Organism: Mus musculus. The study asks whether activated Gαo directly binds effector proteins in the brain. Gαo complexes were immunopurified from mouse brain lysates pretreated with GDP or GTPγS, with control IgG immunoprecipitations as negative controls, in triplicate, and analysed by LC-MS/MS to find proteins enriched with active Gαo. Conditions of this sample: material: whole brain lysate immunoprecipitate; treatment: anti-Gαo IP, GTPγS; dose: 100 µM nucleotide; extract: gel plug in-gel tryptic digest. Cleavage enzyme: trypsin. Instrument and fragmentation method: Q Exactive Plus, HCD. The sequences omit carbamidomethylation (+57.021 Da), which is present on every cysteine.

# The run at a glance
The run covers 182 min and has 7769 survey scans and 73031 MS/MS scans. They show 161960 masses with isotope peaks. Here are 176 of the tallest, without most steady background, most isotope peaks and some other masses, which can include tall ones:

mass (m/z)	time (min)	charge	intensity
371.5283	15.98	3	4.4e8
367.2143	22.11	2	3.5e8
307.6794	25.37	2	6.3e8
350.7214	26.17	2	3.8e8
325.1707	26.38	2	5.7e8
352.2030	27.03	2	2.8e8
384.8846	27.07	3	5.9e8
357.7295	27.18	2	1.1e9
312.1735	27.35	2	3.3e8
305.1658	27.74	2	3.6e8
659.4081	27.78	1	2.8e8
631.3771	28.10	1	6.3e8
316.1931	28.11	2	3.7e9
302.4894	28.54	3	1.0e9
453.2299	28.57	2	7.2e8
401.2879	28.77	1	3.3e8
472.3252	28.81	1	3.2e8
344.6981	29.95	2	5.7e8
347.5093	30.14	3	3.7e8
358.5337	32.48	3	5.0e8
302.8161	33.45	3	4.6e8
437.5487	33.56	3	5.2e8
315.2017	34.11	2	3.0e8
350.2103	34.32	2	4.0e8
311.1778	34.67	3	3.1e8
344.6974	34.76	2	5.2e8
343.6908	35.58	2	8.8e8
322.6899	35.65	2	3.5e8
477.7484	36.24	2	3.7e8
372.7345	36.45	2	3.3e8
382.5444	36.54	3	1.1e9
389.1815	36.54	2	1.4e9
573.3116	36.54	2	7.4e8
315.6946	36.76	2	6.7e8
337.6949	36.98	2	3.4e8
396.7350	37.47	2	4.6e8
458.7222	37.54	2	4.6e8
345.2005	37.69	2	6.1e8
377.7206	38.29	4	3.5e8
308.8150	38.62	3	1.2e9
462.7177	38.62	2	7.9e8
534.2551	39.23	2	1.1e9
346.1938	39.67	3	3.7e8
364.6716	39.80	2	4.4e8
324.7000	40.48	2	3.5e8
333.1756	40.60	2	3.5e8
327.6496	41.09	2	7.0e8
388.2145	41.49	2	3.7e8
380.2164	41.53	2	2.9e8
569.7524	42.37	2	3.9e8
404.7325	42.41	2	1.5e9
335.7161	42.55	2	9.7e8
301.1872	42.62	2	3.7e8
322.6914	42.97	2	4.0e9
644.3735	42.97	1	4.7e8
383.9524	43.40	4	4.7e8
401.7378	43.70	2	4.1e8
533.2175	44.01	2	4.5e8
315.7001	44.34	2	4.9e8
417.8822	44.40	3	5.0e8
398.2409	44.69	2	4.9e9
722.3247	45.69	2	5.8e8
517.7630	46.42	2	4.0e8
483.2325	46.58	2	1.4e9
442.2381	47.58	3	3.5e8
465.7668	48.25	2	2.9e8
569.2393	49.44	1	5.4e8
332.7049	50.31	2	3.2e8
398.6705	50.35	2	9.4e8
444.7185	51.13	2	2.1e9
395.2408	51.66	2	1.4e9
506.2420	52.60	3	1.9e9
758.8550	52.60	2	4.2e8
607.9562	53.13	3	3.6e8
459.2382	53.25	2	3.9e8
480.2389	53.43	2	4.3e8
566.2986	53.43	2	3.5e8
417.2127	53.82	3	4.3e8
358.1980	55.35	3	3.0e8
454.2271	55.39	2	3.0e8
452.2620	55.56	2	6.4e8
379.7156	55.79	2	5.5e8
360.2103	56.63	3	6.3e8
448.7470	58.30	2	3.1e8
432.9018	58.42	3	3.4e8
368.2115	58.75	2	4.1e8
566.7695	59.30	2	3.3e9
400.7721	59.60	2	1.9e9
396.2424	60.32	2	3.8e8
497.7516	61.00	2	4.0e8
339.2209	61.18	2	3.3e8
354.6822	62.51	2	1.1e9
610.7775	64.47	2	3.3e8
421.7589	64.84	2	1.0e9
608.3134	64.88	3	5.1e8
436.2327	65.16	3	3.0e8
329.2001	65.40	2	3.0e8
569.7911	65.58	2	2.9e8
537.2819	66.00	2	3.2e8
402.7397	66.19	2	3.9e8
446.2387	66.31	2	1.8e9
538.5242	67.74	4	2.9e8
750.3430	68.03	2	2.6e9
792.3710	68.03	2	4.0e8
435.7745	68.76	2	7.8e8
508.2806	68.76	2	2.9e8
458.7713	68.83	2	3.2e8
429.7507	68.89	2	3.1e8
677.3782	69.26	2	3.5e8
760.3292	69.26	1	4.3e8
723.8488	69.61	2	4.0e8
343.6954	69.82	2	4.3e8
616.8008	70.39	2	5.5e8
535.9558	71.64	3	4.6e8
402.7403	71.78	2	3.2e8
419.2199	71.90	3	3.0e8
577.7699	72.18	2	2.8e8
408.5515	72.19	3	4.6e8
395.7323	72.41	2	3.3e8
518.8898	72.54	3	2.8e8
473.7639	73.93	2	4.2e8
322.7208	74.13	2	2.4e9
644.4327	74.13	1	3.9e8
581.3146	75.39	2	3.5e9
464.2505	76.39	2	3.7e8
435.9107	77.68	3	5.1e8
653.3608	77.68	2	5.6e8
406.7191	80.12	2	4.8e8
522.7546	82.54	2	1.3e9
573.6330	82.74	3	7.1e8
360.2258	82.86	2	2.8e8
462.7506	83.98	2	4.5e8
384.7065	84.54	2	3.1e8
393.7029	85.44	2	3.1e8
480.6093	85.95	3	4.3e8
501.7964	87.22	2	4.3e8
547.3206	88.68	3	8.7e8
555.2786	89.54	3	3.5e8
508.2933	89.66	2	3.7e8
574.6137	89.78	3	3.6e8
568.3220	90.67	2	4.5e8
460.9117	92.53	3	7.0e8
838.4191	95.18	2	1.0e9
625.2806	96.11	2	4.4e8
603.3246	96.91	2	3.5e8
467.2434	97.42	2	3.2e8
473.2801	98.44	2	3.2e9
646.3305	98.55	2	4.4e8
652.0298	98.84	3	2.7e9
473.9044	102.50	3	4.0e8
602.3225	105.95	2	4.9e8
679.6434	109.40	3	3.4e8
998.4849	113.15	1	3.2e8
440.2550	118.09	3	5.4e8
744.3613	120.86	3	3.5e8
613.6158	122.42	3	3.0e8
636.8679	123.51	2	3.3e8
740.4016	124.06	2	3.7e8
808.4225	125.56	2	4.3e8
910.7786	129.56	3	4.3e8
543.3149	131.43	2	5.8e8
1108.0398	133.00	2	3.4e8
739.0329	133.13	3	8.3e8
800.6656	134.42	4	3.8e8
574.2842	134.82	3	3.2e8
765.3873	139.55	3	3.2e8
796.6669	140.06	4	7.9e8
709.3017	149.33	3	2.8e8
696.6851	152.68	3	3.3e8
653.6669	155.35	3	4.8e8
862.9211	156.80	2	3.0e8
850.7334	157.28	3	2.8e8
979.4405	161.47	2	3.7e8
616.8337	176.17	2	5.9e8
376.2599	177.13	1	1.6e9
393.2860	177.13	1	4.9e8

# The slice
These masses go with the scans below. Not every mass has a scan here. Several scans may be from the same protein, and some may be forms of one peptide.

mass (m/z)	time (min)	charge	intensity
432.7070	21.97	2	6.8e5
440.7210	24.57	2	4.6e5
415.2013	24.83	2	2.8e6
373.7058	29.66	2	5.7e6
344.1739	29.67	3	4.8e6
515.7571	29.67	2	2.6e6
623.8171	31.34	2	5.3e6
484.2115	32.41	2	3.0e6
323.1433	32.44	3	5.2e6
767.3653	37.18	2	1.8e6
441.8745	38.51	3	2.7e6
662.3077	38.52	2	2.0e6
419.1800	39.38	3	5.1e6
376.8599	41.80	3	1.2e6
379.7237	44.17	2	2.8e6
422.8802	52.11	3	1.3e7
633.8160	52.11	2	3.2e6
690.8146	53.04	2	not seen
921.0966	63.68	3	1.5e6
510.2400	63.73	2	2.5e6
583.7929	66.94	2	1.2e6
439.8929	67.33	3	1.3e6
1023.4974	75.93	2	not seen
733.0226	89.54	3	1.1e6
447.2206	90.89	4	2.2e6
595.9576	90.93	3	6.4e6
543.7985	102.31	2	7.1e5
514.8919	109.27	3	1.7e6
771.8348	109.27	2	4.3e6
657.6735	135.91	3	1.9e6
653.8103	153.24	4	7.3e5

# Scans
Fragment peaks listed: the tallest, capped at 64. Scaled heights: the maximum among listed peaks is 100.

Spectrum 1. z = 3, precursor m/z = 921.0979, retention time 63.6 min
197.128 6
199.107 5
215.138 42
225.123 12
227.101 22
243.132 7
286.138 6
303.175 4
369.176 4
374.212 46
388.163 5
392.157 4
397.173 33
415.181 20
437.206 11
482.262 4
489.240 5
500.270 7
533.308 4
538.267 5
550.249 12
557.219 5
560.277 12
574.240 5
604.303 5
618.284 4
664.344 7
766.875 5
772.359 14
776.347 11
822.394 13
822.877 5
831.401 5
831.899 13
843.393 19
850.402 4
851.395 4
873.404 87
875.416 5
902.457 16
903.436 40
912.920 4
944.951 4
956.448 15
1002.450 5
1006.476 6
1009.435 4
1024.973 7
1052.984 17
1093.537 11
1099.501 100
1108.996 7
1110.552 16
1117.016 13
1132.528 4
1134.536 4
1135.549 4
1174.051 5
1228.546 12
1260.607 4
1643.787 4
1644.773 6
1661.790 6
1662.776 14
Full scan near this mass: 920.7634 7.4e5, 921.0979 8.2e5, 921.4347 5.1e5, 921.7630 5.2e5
Sequence: ELGDIQGHSRPVNEEPEPSEADAAGR picked at isotope +1
Reliability: highly likely, 90%
Peak annotations: int PV 197.128 | int EP-CO 199.107 | a2 215.138 | b2-H2O 225.123 | int EP 227.101 | b2 243.132 | int LGD 286.138 | y3 303.175 | y4 374.212 | b4-H2O 397.173 | b4 415.181 | y9(2+) 437.206 | y5 489.240 | b10-H2O(2+) 538.267 | y11(2+) 550.249 | y6 560.277 | b14(2+) 766.875 | y8 776.347 | b15-H2O(2+) 822.394 | b15-NH3(2+) 822.877 | b15(2+) 831.401 | b15(2+) isotope 831.899 | b8 850.402 | y9 873.404 | y17-H2O(2+) 903.436 | y10 1002.450 | y20(2+) 1052.984 | b10 1093.537 | y11 1099.501 | y21(2+) 1117.016 | y12 1228.546 | b15-H2O 1643.787 | b15-NH3 1644.773 | b15 1661.790

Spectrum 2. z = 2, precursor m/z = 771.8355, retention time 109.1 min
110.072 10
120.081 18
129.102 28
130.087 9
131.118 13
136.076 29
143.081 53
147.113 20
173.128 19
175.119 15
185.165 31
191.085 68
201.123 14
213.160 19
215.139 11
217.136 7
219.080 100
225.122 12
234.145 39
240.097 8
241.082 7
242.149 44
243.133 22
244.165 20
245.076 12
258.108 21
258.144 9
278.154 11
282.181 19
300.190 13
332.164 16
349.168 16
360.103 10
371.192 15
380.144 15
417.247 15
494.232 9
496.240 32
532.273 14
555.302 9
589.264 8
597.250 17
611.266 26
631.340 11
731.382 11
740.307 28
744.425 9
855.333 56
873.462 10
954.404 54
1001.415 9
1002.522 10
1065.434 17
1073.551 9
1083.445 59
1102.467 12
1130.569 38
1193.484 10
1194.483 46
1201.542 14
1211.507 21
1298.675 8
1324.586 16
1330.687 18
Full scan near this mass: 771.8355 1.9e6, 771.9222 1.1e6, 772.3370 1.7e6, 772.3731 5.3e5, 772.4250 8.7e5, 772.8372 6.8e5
Sequence: SMIQEVDEDFDSK
Reliability: almost certain, 99%
Peak annotations: immonium F 120.081 | y1-H2O 129.102 | y1-NH3 130.087 | y1 147.113 | a2 191.085 | b2 219.080 | y2 234.145 | int QE-H2O 240.097 | int IQ 242.149 | int DE 245.076 | int QE 258.108 | b3 332.164 | y3 349.168 | int DED 360.103 | int IQE 371.192 | y4 496.240 | b5 589.264 | y10-H2O(2+) 597.250 | y5 611.266 | y6 740.307 | y7 855.333 | y8 954.404 | y9-H2O 1065.434 | y9 1083.445 | y10-H2O 1193.484 | y10 1211.507 | y11 1324.586

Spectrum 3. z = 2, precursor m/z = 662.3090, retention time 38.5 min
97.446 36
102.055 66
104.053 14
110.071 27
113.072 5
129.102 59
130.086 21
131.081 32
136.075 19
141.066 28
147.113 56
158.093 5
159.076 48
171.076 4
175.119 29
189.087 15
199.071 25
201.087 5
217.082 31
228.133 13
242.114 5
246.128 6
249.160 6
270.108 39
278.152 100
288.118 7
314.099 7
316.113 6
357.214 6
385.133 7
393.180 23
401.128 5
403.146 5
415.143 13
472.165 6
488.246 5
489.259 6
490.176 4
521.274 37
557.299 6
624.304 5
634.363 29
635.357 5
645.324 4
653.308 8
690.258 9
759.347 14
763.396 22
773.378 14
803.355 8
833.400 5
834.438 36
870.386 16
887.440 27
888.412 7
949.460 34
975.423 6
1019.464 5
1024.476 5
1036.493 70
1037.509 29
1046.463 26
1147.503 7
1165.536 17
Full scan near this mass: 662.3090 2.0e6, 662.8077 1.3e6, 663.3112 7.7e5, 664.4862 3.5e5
Sequence: ASESDAEIKDMK
Reliability: almost certain, 99%
Peak annotations: immonium E 102.055 | immonium M 104.053 | y1-H2O 129.102 | y1-NH3 130.086 | a2 131.081 | b2-H2O 141.066 | y1 147.113 | b2 159.076 | int SE-CO 189.087 | int SE-H2O 199.071 | int AE 201.087 | int SE 217.082 | b3-H2O 270.108 | y2 278.152 | b3 288.118 | int DAE 316.113 | int IKD 357.214 | y3 393.180 | int ESDA 403.146 | b5-H2O 472.165 | b5 490.176 | y4 521.274 | y5 634.363 | precursor-H2O(2+) 653.308 | b7 690.258 | y6 763.396 | y7 834.438 | y8 949.460 | y9-NH3 1019.464 | y9 1036.493 | b10 1046.463 | y10 1165.536

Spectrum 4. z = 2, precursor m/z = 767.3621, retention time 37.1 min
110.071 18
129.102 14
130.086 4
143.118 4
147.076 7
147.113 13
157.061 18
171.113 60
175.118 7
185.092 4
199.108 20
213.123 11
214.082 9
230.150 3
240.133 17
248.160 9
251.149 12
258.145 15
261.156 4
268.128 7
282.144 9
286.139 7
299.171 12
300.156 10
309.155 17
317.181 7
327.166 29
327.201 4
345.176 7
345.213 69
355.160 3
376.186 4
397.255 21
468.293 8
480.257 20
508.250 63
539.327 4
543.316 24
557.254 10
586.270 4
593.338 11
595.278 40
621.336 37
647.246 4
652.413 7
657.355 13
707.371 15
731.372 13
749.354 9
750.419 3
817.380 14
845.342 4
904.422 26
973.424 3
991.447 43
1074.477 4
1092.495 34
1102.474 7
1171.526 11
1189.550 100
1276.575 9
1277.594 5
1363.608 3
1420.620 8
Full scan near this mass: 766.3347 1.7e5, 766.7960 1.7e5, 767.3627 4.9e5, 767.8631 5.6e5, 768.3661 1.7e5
Sequence: LGSSPTSSCNPTPTK
Reliability: almost certain, 99%
Peak annotations: y1-H2O 129.102 | y1-NH3 130.086 | a2 143.118 | y1 147.113 | b2 171.113 | int SP 185.092 | int PT 199.108 | a3 230.150 | b3-H2O 240.133 | y2 248.160 | b3 258.145 | int SPT-H2O 268.128 | int TPT-H2O 282.144 | int SPT 286.139 | int TPT 300.156 | a4 317.181 | b4-H2O 327.166 | y3-H2O 327.201 | b4 345.176 | y3 345.213 | y5 543.316 | y11-H2O(2+) 586.270 | y11(2+) 595.278 | int PTSSCN 647.246 | y6 657.355 | y7 817.380 | y8 904.422 | y9 991.447 | y10-H2O 1074.477 | y10 1092.495 | y11 1189.550 | y12 1276.575 | y13 1363.608 | y14 1420.620

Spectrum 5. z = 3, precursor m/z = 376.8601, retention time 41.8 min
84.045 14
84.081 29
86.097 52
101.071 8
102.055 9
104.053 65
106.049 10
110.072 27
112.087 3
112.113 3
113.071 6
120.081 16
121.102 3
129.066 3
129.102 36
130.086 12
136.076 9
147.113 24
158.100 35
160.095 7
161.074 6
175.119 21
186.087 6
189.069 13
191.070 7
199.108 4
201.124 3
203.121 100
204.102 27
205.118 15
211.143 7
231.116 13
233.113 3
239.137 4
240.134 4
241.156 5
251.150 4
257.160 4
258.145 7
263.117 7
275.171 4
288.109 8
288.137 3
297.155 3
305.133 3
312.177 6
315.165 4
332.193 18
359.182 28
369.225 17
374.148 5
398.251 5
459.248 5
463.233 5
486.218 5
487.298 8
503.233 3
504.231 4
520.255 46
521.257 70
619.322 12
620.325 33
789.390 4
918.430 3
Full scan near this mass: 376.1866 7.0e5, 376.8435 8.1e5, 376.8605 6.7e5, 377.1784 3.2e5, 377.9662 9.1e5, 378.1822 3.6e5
Sequence: IPENVEHYK
Reliability: highly likely, 90%
Peak annotations: immonium E-H2O 84.045 | immonium K-NH3 84.081 | immonium L/I 86.097 | immonium E 102.055 | immonium H 110.072 | y1-H2O 129.102 | y1-NH3 130.086 | immonium Y 136.076 | y1 147.113 | b2 211.143 | y6 789.390 | y7 918.430
Probable second peptide in the scan: MVGMGQK [z=2] - b2 231.116 | y2 275.171 | b3 288.137 | y3 332.193 | y4 463.233 | y5 520.255 | y6 619.322

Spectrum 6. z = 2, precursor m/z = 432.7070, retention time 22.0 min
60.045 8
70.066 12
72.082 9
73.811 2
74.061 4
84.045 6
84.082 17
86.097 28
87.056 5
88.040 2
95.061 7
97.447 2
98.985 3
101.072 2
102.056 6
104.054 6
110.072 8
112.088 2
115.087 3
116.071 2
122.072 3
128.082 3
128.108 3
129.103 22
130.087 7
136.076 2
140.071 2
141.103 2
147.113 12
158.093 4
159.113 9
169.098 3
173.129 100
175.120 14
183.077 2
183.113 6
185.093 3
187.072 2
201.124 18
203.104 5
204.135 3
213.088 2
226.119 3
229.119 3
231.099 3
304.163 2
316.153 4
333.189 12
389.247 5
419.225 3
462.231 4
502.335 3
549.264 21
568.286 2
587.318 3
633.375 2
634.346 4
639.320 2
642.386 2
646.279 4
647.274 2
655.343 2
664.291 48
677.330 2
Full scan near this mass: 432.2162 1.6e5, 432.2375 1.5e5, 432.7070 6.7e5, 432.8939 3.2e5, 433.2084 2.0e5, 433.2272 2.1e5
Sequence: SLDSEGTR
Reliability: almost certain, 99%
Peak annotations: a1 60.045 | immonium T 74.061 | immonium E-H2O 84.045 | immonium L/I 86.097 | immonium D 88.040 | immonium E 102.056 | immonium R-NH3 112.088 | y1-NH3 158.093 | a2 173.129 | y1 175.120 | b2-H2O 183.113 | int EG 187.072 | b2 201.124 | int LD 229.119 | b3 316.153 | y3 333.189 | y4 462.231 | y5 549.264 | y6-H2O 646.279 | y6 664.291

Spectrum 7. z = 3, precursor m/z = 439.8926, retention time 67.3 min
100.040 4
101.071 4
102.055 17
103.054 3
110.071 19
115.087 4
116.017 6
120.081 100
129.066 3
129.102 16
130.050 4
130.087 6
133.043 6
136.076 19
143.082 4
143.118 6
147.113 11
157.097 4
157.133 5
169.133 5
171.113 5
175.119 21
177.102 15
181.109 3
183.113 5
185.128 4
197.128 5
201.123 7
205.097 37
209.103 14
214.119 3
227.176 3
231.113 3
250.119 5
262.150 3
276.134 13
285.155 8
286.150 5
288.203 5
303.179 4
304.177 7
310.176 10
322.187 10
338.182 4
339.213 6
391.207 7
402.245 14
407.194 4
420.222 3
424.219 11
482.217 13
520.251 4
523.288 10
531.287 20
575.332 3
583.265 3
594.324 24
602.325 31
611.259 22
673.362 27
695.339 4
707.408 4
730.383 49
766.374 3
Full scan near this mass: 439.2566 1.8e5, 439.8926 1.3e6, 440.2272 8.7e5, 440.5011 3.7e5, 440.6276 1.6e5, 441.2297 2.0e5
Sequence: HAICEIAVNYK
Reliability: almost certain, 99%
Peak annotations: immonium E 102.055 | immonium H 110.071 | y1-H2O 129.102 | y1-NH3 130.087 | immonium C(cam) 133.043 | immonium Y 136.076 | y1 147.113 | a2 181.109 | b2 209.103 | y4(2+) 262.150 | int AVN 285.155 | b3-H2O 304.177 | y2 310.176 | b3 322.187 | y3-NH3 407.194 | y3 424.219 | b4 482.217 | y4 523.288 | a5 583.265 | y5 594.324 | b5 611.259 | y6 707.408

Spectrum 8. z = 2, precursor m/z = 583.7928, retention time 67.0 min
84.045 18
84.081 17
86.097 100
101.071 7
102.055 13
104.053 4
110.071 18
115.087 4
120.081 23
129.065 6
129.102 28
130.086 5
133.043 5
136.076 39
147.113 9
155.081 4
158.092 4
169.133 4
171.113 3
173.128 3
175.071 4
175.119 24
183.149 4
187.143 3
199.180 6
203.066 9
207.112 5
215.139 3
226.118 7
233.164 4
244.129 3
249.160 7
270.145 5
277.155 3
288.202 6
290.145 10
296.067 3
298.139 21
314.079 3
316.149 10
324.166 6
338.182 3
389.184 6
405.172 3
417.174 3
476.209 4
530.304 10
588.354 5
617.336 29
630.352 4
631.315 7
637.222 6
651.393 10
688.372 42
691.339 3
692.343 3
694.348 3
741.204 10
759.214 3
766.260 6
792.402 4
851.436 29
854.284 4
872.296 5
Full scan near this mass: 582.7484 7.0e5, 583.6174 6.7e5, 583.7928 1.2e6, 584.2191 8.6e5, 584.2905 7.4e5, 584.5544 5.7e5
Sequence: DSLYASGANLR
Reliability: almost certain, 99%
Peak annotations: immonium L/I 86.097 | int GA-CO 101.071 | int GA 129.065 | immonium Y 136.076 | y1-NH3 158.092 | a2 175.071 | y1 175.119 | b2 203.066 | int LY-CO 249.160 | int LY 277.155 | y2 288.202 | b3-H2O 298.139 | b3 316.149 | y5 530.304 | y6 617.336 | y7 688.372 | y8 851.436

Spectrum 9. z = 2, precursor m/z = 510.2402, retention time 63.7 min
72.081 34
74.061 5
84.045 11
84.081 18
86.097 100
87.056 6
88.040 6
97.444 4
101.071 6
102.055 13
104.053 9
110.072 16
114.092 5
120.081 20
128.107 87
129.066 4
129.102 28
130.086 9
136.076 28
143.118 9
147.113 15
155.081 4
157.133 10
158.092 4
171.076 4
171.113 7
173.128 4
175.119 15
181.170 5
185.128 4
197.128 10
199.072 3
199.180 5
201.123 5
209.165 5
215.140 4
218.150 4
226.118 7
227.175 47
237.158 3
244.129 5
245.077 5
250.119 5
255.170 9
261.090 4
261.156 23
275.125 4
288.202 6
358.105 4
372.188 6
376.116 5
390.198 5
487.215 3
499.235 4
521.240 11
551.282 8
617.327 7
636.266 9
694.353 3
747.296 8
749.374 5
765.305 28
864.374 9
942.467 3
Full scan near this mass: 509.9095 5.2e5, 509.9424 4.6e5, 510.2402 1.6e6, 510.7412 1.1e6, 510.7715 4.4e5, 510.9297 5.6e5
Sequence: [+42.0106]-LVEDMENK
Reliability: highly likely, 90%
Peak annotations: immonium V 72.081 | immonium E-H2O 84.045 | immonium K-NH3 84.081 | immonium L/I 86.097 | immonium N 87.056 | immonium D 88.040 | immonium E 102.055 | immonium M 104.053 | a1 128.107 | y1-H2O 129.102 | y1-NH3 130.086 | y1 147.113 | a2 227.175 | b2-H2O 237.158 | y2-NH3 244.129 | int ED 245.077 | b2 255.170 | int ME 261.090 | y2 261.156 | int EDM-H2O 358.105 | y3-H2O 372.188 | int EDM 376.116 | y3 390.198 | b4 499.235 | y4 521.240 | y5 636.266 | y6-H2O 747.296 | y6 765.305 | y7 864.374

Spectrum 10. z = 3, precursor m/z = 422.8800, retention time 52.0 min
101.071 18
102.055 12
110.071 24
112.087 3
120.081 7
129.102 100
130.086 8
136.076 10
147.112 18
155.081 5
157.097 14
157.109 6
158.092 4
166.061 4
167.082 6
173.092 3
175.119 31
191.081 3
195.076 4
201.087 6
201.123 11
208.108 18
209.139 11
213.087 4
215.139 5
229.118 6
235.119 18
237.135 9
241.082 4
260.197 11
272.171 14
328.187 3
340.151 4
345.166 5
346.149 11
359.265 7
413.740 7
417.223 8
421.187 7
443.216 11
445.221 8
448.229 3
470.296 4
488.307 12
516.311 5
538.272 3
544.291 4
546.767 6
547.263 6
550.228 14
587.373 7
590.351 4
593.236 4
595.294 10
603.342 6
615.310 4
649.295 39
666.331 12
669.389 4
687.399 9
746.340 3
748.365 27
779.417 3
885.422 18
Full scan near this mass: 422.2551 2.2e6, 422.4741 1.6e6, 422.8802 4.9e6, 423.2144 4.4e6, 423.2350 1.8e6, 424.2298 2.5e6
Sequence: GVQPHVVEMDR
Reliability: almost certain, 99%
Peak annotations: immonium Q 101.071 | immonium E 102.055 | immonium H 110.071 | immonium R-NH3 112.087 | a2 129.102 | b2 157.097 | y1-H2O 157.109 | y1-NH3 158.092 | y1 175.119 | int VE-CO 201.123 | int HV-CO 209.139 | int VE 229.118 | int PH 235.119 | int HV 237.135 | int VVE 328.187 | y3 421.187 | y7(2+) 443.216 | y9-NH3(2+) 547.263 | y4 550.228 | y5 649.295 | y6 748.365 | y7 885.422

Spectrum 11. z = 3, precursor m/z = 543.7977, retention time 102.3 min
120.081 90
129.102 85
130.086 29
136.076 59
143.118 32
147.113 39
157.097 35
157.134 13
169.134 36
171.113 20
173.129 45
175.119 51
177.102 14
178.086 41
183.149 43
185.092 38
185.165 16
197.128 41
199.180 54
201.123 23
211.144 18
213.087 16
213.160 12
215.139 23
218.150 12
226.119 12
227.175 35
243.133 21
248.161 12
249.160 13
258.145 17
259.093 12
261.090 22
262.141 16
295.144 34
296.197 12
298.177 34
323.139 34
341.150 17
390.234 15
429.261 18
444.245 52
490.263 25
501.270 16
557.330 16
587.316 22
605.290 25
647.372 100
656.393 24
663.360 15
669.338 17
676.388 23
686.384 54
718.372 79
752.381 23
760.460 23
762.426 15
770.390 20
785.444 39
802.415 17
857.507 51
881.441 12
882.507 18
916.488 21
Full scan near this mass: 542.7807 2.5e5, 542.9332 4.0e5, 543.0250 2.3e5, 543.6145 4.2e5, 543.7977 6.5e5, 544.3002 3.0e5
Sequence: no peptide assigned

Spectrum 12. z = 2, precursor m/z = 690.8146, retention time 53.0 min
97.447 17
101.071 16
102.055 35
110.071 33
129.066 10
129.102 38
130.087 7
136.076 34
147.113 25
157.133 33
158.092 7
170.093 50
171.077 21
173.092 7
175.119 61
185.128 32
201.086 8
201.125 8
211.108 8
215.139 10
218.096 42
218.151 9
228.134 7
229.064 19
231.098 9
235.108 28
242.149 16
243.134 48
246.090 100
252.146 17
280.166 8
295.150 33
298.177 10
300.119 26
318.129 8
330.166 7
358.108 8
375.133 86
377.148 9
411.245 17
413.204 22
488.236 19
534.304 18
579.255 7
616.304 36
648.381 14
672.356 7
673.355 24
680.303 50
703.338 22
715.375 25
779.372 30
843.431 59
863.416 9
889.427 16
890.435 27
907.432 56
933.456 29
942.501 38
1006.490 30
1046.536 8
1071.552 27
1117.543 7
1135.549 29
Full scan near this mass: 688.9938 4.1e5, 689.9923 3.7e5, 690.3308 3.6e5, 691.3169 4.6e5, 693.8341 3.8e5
Sequence: NMEVQVTQEM[+15.9949]R
Reliability: almost certain, 99%
Peak annotations: immonium Q 101.071 | immonium E 102.055 | y1-NH3 158.092 | y1 175.119 | a2 218.096 | b2-NH3 229.064 | b2 246.090 | b3-NH3 358.108 | b3 375.133 | y4 579.255 | y5-CH4SO 616.304 | y5 680.303 | y6-CH4SO 715.375 | y6 779.372 | y7-CH4SO 843.431 | y7-H2O 889.427 | y7 907.432 | y8-CH4SO 942.501 | y8 1006.490 | y9 1135.549

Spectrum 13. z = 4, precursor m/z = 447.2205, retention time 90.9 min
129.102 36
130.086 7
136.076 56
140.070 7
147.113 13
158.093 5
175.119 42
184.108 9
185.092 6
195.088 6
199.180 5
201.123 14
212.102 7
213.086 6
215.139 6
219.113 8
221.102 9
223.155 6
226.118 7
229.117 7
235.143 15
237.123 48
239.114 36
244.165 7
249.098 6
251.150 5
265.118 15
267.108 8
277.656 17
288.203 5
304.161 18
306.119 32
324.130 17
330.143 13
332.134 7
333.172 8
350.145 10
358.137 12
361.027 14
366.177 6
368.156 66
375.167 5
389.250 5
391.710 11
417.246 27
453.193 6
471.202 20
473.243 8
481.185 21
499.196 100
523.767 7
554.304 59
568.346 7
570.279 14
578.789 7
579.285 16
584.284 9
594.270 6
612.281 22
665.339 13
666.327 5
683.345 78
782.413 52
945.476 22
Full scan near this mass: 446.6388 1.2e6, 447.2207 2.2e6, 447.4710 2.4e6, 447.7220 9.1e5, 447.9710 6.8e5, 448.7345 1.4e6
Sequence: HTEMIQTYVEHIER
Reliability: almost certain, 99%
Peak annotations: immonium Y 136.076 | y1-NH3 158.093 | y1 175.119 | int VE-CO 201.123 | b2-H2O 221.102 | int HI-CO 223.155 | int VE 229.117 | int TY-CO 237.123 | b2 239.114 | int EH-H2O 249.098 | int HI 251.150 | int TY 265.118 | int EH 267.108 | y4(2+) 277.656 | y2 304.161 | y5-H2O(2+) 333.172 | b3-H2O 350.145 | int VEH 366.177 | b3 368.156 | y6(2+) 391.710 | y3 417.246 | a4 471.202 | y7(2+) 473.243 | b4-H2O 481.185 | b4 499.196 | y8(2+) 523.767 | y4 554.304 | y9-H2O(2+) 578.789 | y9-NH3(2+) 579.285 | a5 584.284 | b5-H2O 594.270 | b5 612.281 | y5-H2O 665.339 | y5 683.345 | y6 782.413 | y7 945.476

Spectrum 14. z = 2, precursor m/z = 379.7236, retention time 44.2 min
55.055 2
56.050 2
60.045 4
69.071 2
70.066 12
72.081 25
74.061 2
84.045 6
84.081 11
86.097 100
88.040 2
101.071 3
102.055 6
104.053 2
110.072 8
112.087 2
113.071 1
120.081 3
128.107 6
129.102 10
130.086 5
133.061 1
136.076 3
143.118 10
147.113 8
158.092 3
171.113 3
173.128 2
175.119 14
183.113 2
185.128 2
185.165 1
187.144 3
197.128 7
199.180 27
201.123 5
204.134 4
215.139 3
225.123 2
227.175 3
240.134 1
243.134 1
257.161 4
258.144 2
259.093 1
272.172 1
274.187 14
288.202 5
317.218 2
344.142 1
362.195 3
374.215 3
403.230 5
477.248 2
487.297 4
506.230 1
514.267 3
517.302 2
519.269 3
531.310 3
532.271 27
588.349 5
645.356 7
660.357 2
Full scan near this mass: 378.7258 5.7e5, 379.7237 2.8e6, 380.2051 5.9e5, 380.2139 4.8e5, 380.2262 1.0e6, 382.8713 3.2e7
Sequence: ILENAAK
Reliability: more likely than not, 65%
Peak annotations: immonium E-H2O 84.045 | immonium K-NH3 84.081 | immonium L/I 86.097 | immonium E 102.055 | y1-H2O 129.102 | y1-NH3 130.086 | y1 147.113 | a2 199.180 | y2-NH3 201.123 | int LE-CO 215.139 | int LE-H2O 225.123 | b2 227.175 | int LE 243.134 | y4 403.230 | y5 532.271 | y6 645.356

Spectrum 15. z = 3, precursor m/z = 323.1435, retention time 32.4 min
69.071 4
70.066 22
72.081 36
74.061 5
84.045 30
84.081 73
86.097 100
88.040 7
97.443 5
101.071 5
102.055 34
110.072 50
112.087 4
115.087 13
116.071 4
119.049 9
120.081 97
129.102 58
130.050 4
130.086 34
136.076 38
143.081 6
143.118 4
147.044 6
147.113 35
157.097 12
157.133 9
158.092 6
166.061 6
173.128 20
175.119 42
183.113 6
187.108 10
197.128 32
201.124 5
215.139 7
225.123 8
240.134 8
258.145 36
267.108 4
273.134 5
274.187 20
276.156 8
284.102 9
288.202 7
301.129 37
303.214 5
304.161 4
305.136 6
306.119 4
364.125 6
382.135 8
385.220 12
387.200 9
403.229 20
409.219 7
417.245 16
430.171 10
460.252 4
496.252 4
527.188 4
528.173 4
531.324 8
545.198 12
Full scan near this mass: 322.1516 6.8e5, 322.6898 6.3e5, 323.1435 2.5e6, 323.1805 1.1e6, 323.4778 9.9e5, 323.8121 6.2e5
Sequence: YHEDFEK
Reliability: highly likely, 95%
Peak annotations: y1(2+) 74.061 | immonium E-H2O 84.045 | immonium K-NH3 84.081 | immonium D 88.040 | immonium E 102.055 | immonium H 110.072 | immonium F 120.081 | y1-H2O 129.102 | y1-NH3 130.086 | immonium Y 136.076 | y1 147.113 | y2-H2O 258.145 | a2 273.134 | y2 276.156 | b2 301.129 | int HED-H2O 364.125 | int HED 382.135 | b3 430.171 | b4-H2O 527.188 | b4 545.198

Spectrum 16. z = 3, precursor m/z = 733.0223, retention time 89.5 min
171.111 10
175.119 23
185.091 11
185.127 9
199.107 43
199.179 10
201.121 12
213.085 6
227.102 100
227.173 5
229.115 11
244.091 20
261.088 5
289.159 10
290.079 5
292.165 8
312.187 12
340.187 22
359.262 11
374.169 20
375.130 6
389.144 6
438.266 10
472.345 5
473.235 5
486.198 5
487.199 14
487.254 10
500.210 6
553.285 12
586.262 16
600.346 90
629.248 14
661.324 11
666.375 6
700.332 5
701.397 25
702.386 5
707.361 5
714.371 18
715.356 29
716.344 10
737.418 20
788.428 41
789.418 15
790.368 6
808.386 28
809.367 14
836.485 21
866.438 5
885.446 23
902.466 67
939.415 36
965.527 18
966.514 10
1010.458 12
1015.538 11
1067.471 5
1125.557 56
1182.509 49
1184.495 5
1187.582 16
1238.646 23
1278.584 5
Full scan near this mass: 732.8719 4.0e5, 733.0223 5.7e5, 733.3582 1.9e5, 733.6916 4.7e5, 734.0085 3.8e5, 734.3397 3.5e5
Sequence: KQTESSFMAGDINSTPTLNR
Reliability: almost certain, 99%
Peak annotations: int TP-CO 171.111 | y1 175.119 | int TP 199.107 | int AGD 244.091 | y2 289.159 | y5-NH3(2+) 292.165 | int MAGD 375.130 | b4 487.254 | y5 600.346 | b6 661.324 | y6 701.397 | y7 788.428 | b7-H2O 790.368 | b7 808.386 | y8-NH3 885.446 | y8 902.466 | b8 939.415 | b9 1010.458 | y9 1015.538 | b10 1067.471 | b11 1182.509 | y11 1187.582 | b12-NH3 1278.584

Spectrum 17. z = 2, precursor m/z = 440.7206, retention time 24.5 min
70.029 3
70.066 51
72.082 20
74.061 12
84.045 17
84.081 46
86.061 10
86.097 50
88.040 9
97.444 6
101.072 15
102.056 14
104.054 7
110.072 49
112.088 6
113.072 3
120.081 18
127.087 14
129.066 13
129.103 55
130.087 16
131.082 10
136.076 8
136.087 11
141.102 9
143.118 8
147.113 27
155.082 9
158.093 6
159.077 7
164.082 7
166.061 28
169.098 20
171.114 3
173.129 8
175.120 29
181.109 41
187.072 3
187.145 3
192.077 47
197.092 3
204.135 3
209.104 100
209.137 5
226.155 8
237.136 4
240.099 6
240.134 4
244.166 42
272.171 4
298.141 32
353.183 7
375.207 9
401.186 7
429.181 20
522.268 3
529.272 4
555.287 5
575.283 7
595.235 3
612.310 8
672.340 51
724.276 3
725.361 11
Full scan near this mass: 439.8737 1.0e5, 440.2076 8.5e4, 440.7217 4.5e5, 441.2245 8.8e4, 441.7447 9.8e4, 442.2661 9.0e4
Sequence: AHPAEMPK
Reliability: almost certain, 99%
Peak annotations: immonium P 70.066 | immonium E-H2O 84.045 | immonium K-NH3 84.081 | immonium E 102.056 | immonium M 104.054 | immonium H 110.072 | y1-H2O 129.103 | y1-NH3 130.087 | y1 147.113 | a2 181.109 | b2 209.104 | y2-H2O 226.155 | y2 244.166 | int PAE 298.141 | y3 375.207 | int PAEM 429.181 | y5 575.283 | y6 672.340

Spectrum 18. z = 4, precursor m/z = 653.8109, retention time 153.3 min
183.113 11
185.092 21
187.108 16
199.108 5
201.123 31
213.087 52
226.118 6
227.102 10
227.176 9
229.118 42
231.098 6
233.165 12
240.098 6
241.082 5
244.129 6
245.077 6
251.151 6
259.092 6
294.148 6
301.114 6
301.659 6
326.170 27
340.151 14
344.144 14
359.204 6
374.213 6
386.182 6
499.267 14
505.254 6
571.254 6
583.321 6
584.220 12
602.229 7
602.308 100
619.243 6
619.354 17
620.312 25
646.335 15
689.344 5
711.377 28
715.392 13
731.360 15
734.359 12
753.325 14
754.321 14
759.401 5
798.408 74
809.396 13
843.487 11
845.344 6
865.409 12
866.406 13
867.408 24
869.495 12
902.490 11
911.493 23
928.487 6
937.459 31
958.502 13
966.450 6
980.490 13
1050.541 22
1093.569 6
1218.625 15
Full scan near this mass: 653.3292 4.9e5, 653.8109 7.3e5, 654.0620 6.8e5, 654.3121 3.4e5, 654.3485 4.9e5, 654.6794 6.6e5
Sequence: EEVEDVSSYLCTELDKIPMAQR
Reliability: highly likely, 90%
Peak annotations: a2 231.098 | b2-H2O 241.082 | b2 259.092 | y5(2+) 301.659 | b3-H2O 340.151 | int VED 344.144 | y3 374.213 | y4 505.254 | b5-H2O 584.220 | b5 602.229 | y5 602.308 | y6 715.392 | y12(2+) 731.360 | y7 843.487 | y8 958.502

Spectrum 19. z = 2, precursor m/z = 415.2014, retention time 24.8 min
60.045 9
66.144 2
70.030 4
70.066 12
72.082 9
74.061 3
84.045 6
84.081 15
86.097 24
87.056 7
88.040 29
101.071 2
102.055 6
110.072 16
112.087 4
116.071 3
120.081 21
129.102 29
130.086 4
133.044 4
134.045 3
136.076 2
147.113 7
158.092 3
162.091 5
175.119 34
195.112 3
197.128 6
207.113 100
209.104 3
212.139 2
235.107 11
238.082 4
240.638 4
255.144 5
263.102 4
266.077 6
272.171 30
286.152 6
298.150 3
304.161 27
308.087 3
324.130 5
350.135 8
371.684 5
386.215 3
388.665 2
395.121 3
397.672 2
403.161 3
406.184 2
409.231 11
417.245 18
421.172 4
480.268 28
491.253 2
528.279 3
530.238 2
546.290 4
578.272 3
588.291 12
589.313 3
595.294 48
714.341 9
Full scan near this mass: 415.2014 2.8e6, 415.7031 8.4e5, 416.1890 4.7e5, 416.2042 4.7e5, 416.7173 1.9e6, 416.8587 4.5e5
Sequence: SFDAHPR
Reliability: almost certain, 99%
Peak annotations: a1 60.045 | immonium P 70.066 | immonium D 88.040 | immonium H 110.072 | immonium R-NH3 112.087 | immonium F 120.081 | y1-NH3 158.092 | y1 175.119 | a2 207.113 | int AH 209.104 | b2 235.107 | y4(2+) 240.638 | y2-NH3 255.144 | int FD 263.102 | y2 272.171 | y5(2+) 298.150 | int DAH 324.130 | b3 350.135 | y6(2+) 371.684 | b4-H2O 403.161 | y3 409.231 | b4 421.172 | y4 480.268 | y5-NH3 578.272 | y5 595.294

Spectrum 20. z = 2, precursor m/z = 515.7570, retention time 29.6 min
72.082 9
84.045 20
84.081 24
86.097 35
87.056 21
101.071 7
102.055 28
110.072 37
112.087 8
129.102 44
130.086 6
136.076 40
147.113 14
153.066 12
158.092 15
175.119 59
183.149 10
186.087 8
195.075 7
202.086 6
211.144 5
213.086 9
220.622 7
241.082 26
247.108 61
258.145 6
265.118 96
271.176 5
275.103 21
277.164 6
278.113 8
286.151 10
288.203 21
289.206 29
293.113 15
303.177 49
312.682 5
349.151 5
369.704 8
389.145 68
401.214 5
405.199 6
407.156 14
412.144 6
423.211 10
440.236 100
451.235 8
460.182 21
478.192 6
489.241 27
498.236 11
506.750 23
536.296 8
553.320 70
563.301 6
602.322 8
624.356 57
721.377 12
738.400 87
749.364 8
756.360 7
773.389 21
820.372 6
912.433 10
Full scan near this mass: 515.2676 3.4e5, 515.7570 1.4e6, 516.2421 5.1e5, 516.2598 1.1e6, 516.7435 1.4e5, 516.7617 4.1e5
Sequence: EYNALHQR
Reliability: almost certain, 99%
Peak annotations: immonium E-H2O 84.045 | immonium L/I 86.097 | immonium N 87.056 | immonium Q 101.071 | a1 102.055 | immonium H 110.072 | immonium R-NH3 112.087 | immonium Y 136.076 | y1-NH3 158.092 | y1 175.119 | int NA 186.087 | a2 265.118 | b2-H2O 275.103 | y4(2+) 277.164 | int YN 278.113 | y2-NH3 286.151 | b2 293.113 | y2 303.177 | y5(2+) 312.682 | int YNA 349.151 | y6(2+) 369.704 | b3-H2O 389.145 | b3 407.156 | y3-NH3 423.211 | y3 440.236 | y7(2+) 451.235 | b4-H2O 460.182 | b4 478.192 | precursor-H2O(2+) 506.750 | y4-NH3 536.296 | y4 553.320 | y5 624.356 | y6-NH3 721.377 | y6 738.400

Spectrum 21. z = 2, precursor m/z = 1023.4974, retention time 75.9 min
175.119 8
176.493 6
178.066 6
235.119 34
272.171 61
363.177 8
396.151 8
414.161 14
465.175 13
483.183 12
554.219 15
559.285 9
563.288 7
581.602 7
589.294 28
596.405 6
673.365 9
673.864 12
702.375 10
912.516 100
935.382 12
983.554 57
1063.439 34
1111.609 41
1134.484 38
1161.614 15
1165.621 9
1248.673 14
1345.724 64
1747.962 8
Sequence: [-17.0265]-QASGSSAEPHQAPLLSTEPR
Reliability: almost certain, 99%
Peak annotations: y1 175.119 | int PH 235.119 | y2 272.171 | int PHQ 363.177 | b5-H2O 396.151 | b5 414.161 | b6-H2O 483.183 | b7-H2O 554.219 | y5 589.294 | y12(2+) 673.365 | y12(2+) isotope 673.864 | y6 702.375 | y8 912.516 | b10 935.382 | y9 983.554 | b11 1063.439 | y10 1111.609 | b12 1134.484 | y11 1248.673 | y12 1345.724

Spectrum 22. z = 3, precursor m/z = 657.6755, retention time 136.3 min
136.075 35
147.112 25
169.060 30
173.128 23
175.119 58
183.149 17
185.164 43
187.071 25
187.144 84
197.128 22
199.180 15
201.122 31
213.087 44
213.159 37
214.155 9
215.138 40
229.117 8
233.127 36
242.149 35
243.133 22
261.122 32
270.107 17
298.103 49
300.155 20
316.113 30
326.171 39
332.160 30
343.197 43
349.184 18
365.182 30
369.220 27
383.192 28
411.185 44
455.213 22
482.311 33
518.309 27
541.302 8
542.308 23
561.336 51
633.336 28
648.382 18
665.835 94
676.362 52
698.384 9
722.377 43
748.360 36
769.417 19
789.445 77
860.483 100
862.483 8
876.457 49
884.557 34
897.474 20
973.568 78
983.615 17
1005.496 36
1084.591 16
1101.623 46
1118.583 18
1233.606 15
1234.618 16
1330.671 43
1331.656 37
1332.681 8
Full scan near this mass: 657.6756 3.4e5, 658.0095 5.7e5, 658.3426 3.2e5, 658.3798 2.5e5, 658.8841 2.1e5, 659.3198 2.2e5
Sequence: EGELVLPDLEKDDMIVR
Reliability: almost certain, 99%
Peak annotations: b2-H2O 169.060 | y1 175.119 | b2 187.071 | b3-H2O 298.103 | int GEL 300.155 | b3 316.113 | int LPD 326.171 | b4-H2O 411.185 | int PDLE 455.213 | y4 518.309 | y5 633.336 | y11(2+) 665.835 | y12(2+) 722.377 | y6 748.360 | y7 876.457 | y8 1005.496 | y9 1118.583 | y10 1233.606 | y10 isotope 1234.618 | y11 1330.671

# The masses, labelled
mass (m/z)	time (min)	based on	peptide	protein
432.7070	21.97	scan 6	SLDSEGTR	Lmo7
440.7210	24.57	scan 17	AHPAEMPK	Lmo7
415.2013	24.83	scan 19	SFDAHPR	Mapk8ip3 (or a close relative)
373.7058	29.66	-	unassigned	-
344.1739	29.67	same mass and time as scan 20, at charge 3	EYNALHQR	Mapk8ip3 (or a close relative)
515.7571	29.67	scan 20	EYNALHQR	Mapk8ip3 (or a close relative)
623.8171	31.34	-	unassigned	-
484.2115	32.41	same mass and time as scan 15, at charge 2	YHEDFEK	Nebl
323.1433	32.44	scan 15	YHEDFEK	Nebl
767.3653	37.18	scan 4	LGSSPTSSCNPTPTK	Specc1
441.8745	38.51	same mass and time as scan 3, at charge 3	ASESDAEIKDMK	Specc1
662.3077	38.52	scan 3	ASESDAEIKDMK	Specc1
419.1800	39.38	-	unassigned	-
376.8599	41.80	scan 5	IPENVEHYK	Alg2
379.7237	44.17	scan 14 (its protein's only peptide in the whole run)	ILENAAK (uncertain)	Orc6, if the peptide is right (rests on one peptide)
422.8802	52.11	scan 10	GVQPHVVEMDR	Nebl
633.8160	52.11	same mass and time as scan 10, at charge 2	GVQPHVVEMDR	Nebl
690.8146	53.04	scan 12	NMEVQVTQEM[+15.9949]R	Mapk8ip3
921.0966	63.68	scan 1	ELGDIQGHSRPVNEEPEPSEADAAGR picked at isotope +1	a variant or close relative of Specc1
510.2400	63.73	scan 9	[+42.0106]-LVEDMENK	Capzb
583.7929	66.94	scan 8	DSLYASGANLR	Adgrl1
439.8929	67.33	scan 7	HAICEIAVNYK	Sptb
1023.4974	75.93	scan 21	[-17.0265]-QASGSSAEPHQAPLLSTEPR	Lmo7
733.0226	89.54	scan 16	KQTESSFMAGDINSTPTLNR	Adgrl1
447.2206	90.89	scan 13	HTEMIQTYVEHIER	Mapk8ip3
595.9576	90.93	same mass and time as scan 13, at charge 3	HTEMIQTYVEHIER	Mapk8ip3
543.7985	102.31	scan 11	unassigned	-
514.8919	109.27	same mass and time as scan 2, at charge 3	SMIQEVDEDFDSK	Efhd2
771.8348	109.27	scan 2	SMIQEVDEDFDSK	Efhd2
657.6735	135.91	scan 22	EGELVLPDLEKDDMIVR	Lmo7
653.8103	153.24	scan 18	EEVEDVSSYLCTELDKIPMAQR	Mapk8ip3

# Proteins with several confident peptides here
- Scans 1, 3 and 4: 3 peptides of Cytospin-B (Specc1, Q5SXY1) or of its close relatives.
- Scans 6, 17, 21 and 22: 4 peptides of LIM domain only 7 (Lmo7, A0AAQ4VMW3). These scans cover residues 504-520, 783-790, 829-848 and 1317-1324 of its 1713 residues.
- Scans 8 and 16: 2 peptides of Adhesion G protein-coupled receptor L1 (Adgrl1, Q80TR1). These scans cover residues 1153-1172 and 1374-1384 of its 1466 residues.
- Scans 10 and 15: 2 peptides of LIM zinc-binding domain-containing Nebulette (Nebl, Q9DC07). These scans cover residues 122-128 and 160-170 of its 270 residues.
- Scans 12, 13, 18, 19 and 20: 5 peptides of C-Jun-amino-terminal kinase-interacting protein 3 (Mapk8ip3, Q9ESN9). These scans cover residues 160-181, 317-327, 500-521 and 1081-1087 of its 1337 residues. 2 of the peptides could also come from a close relative.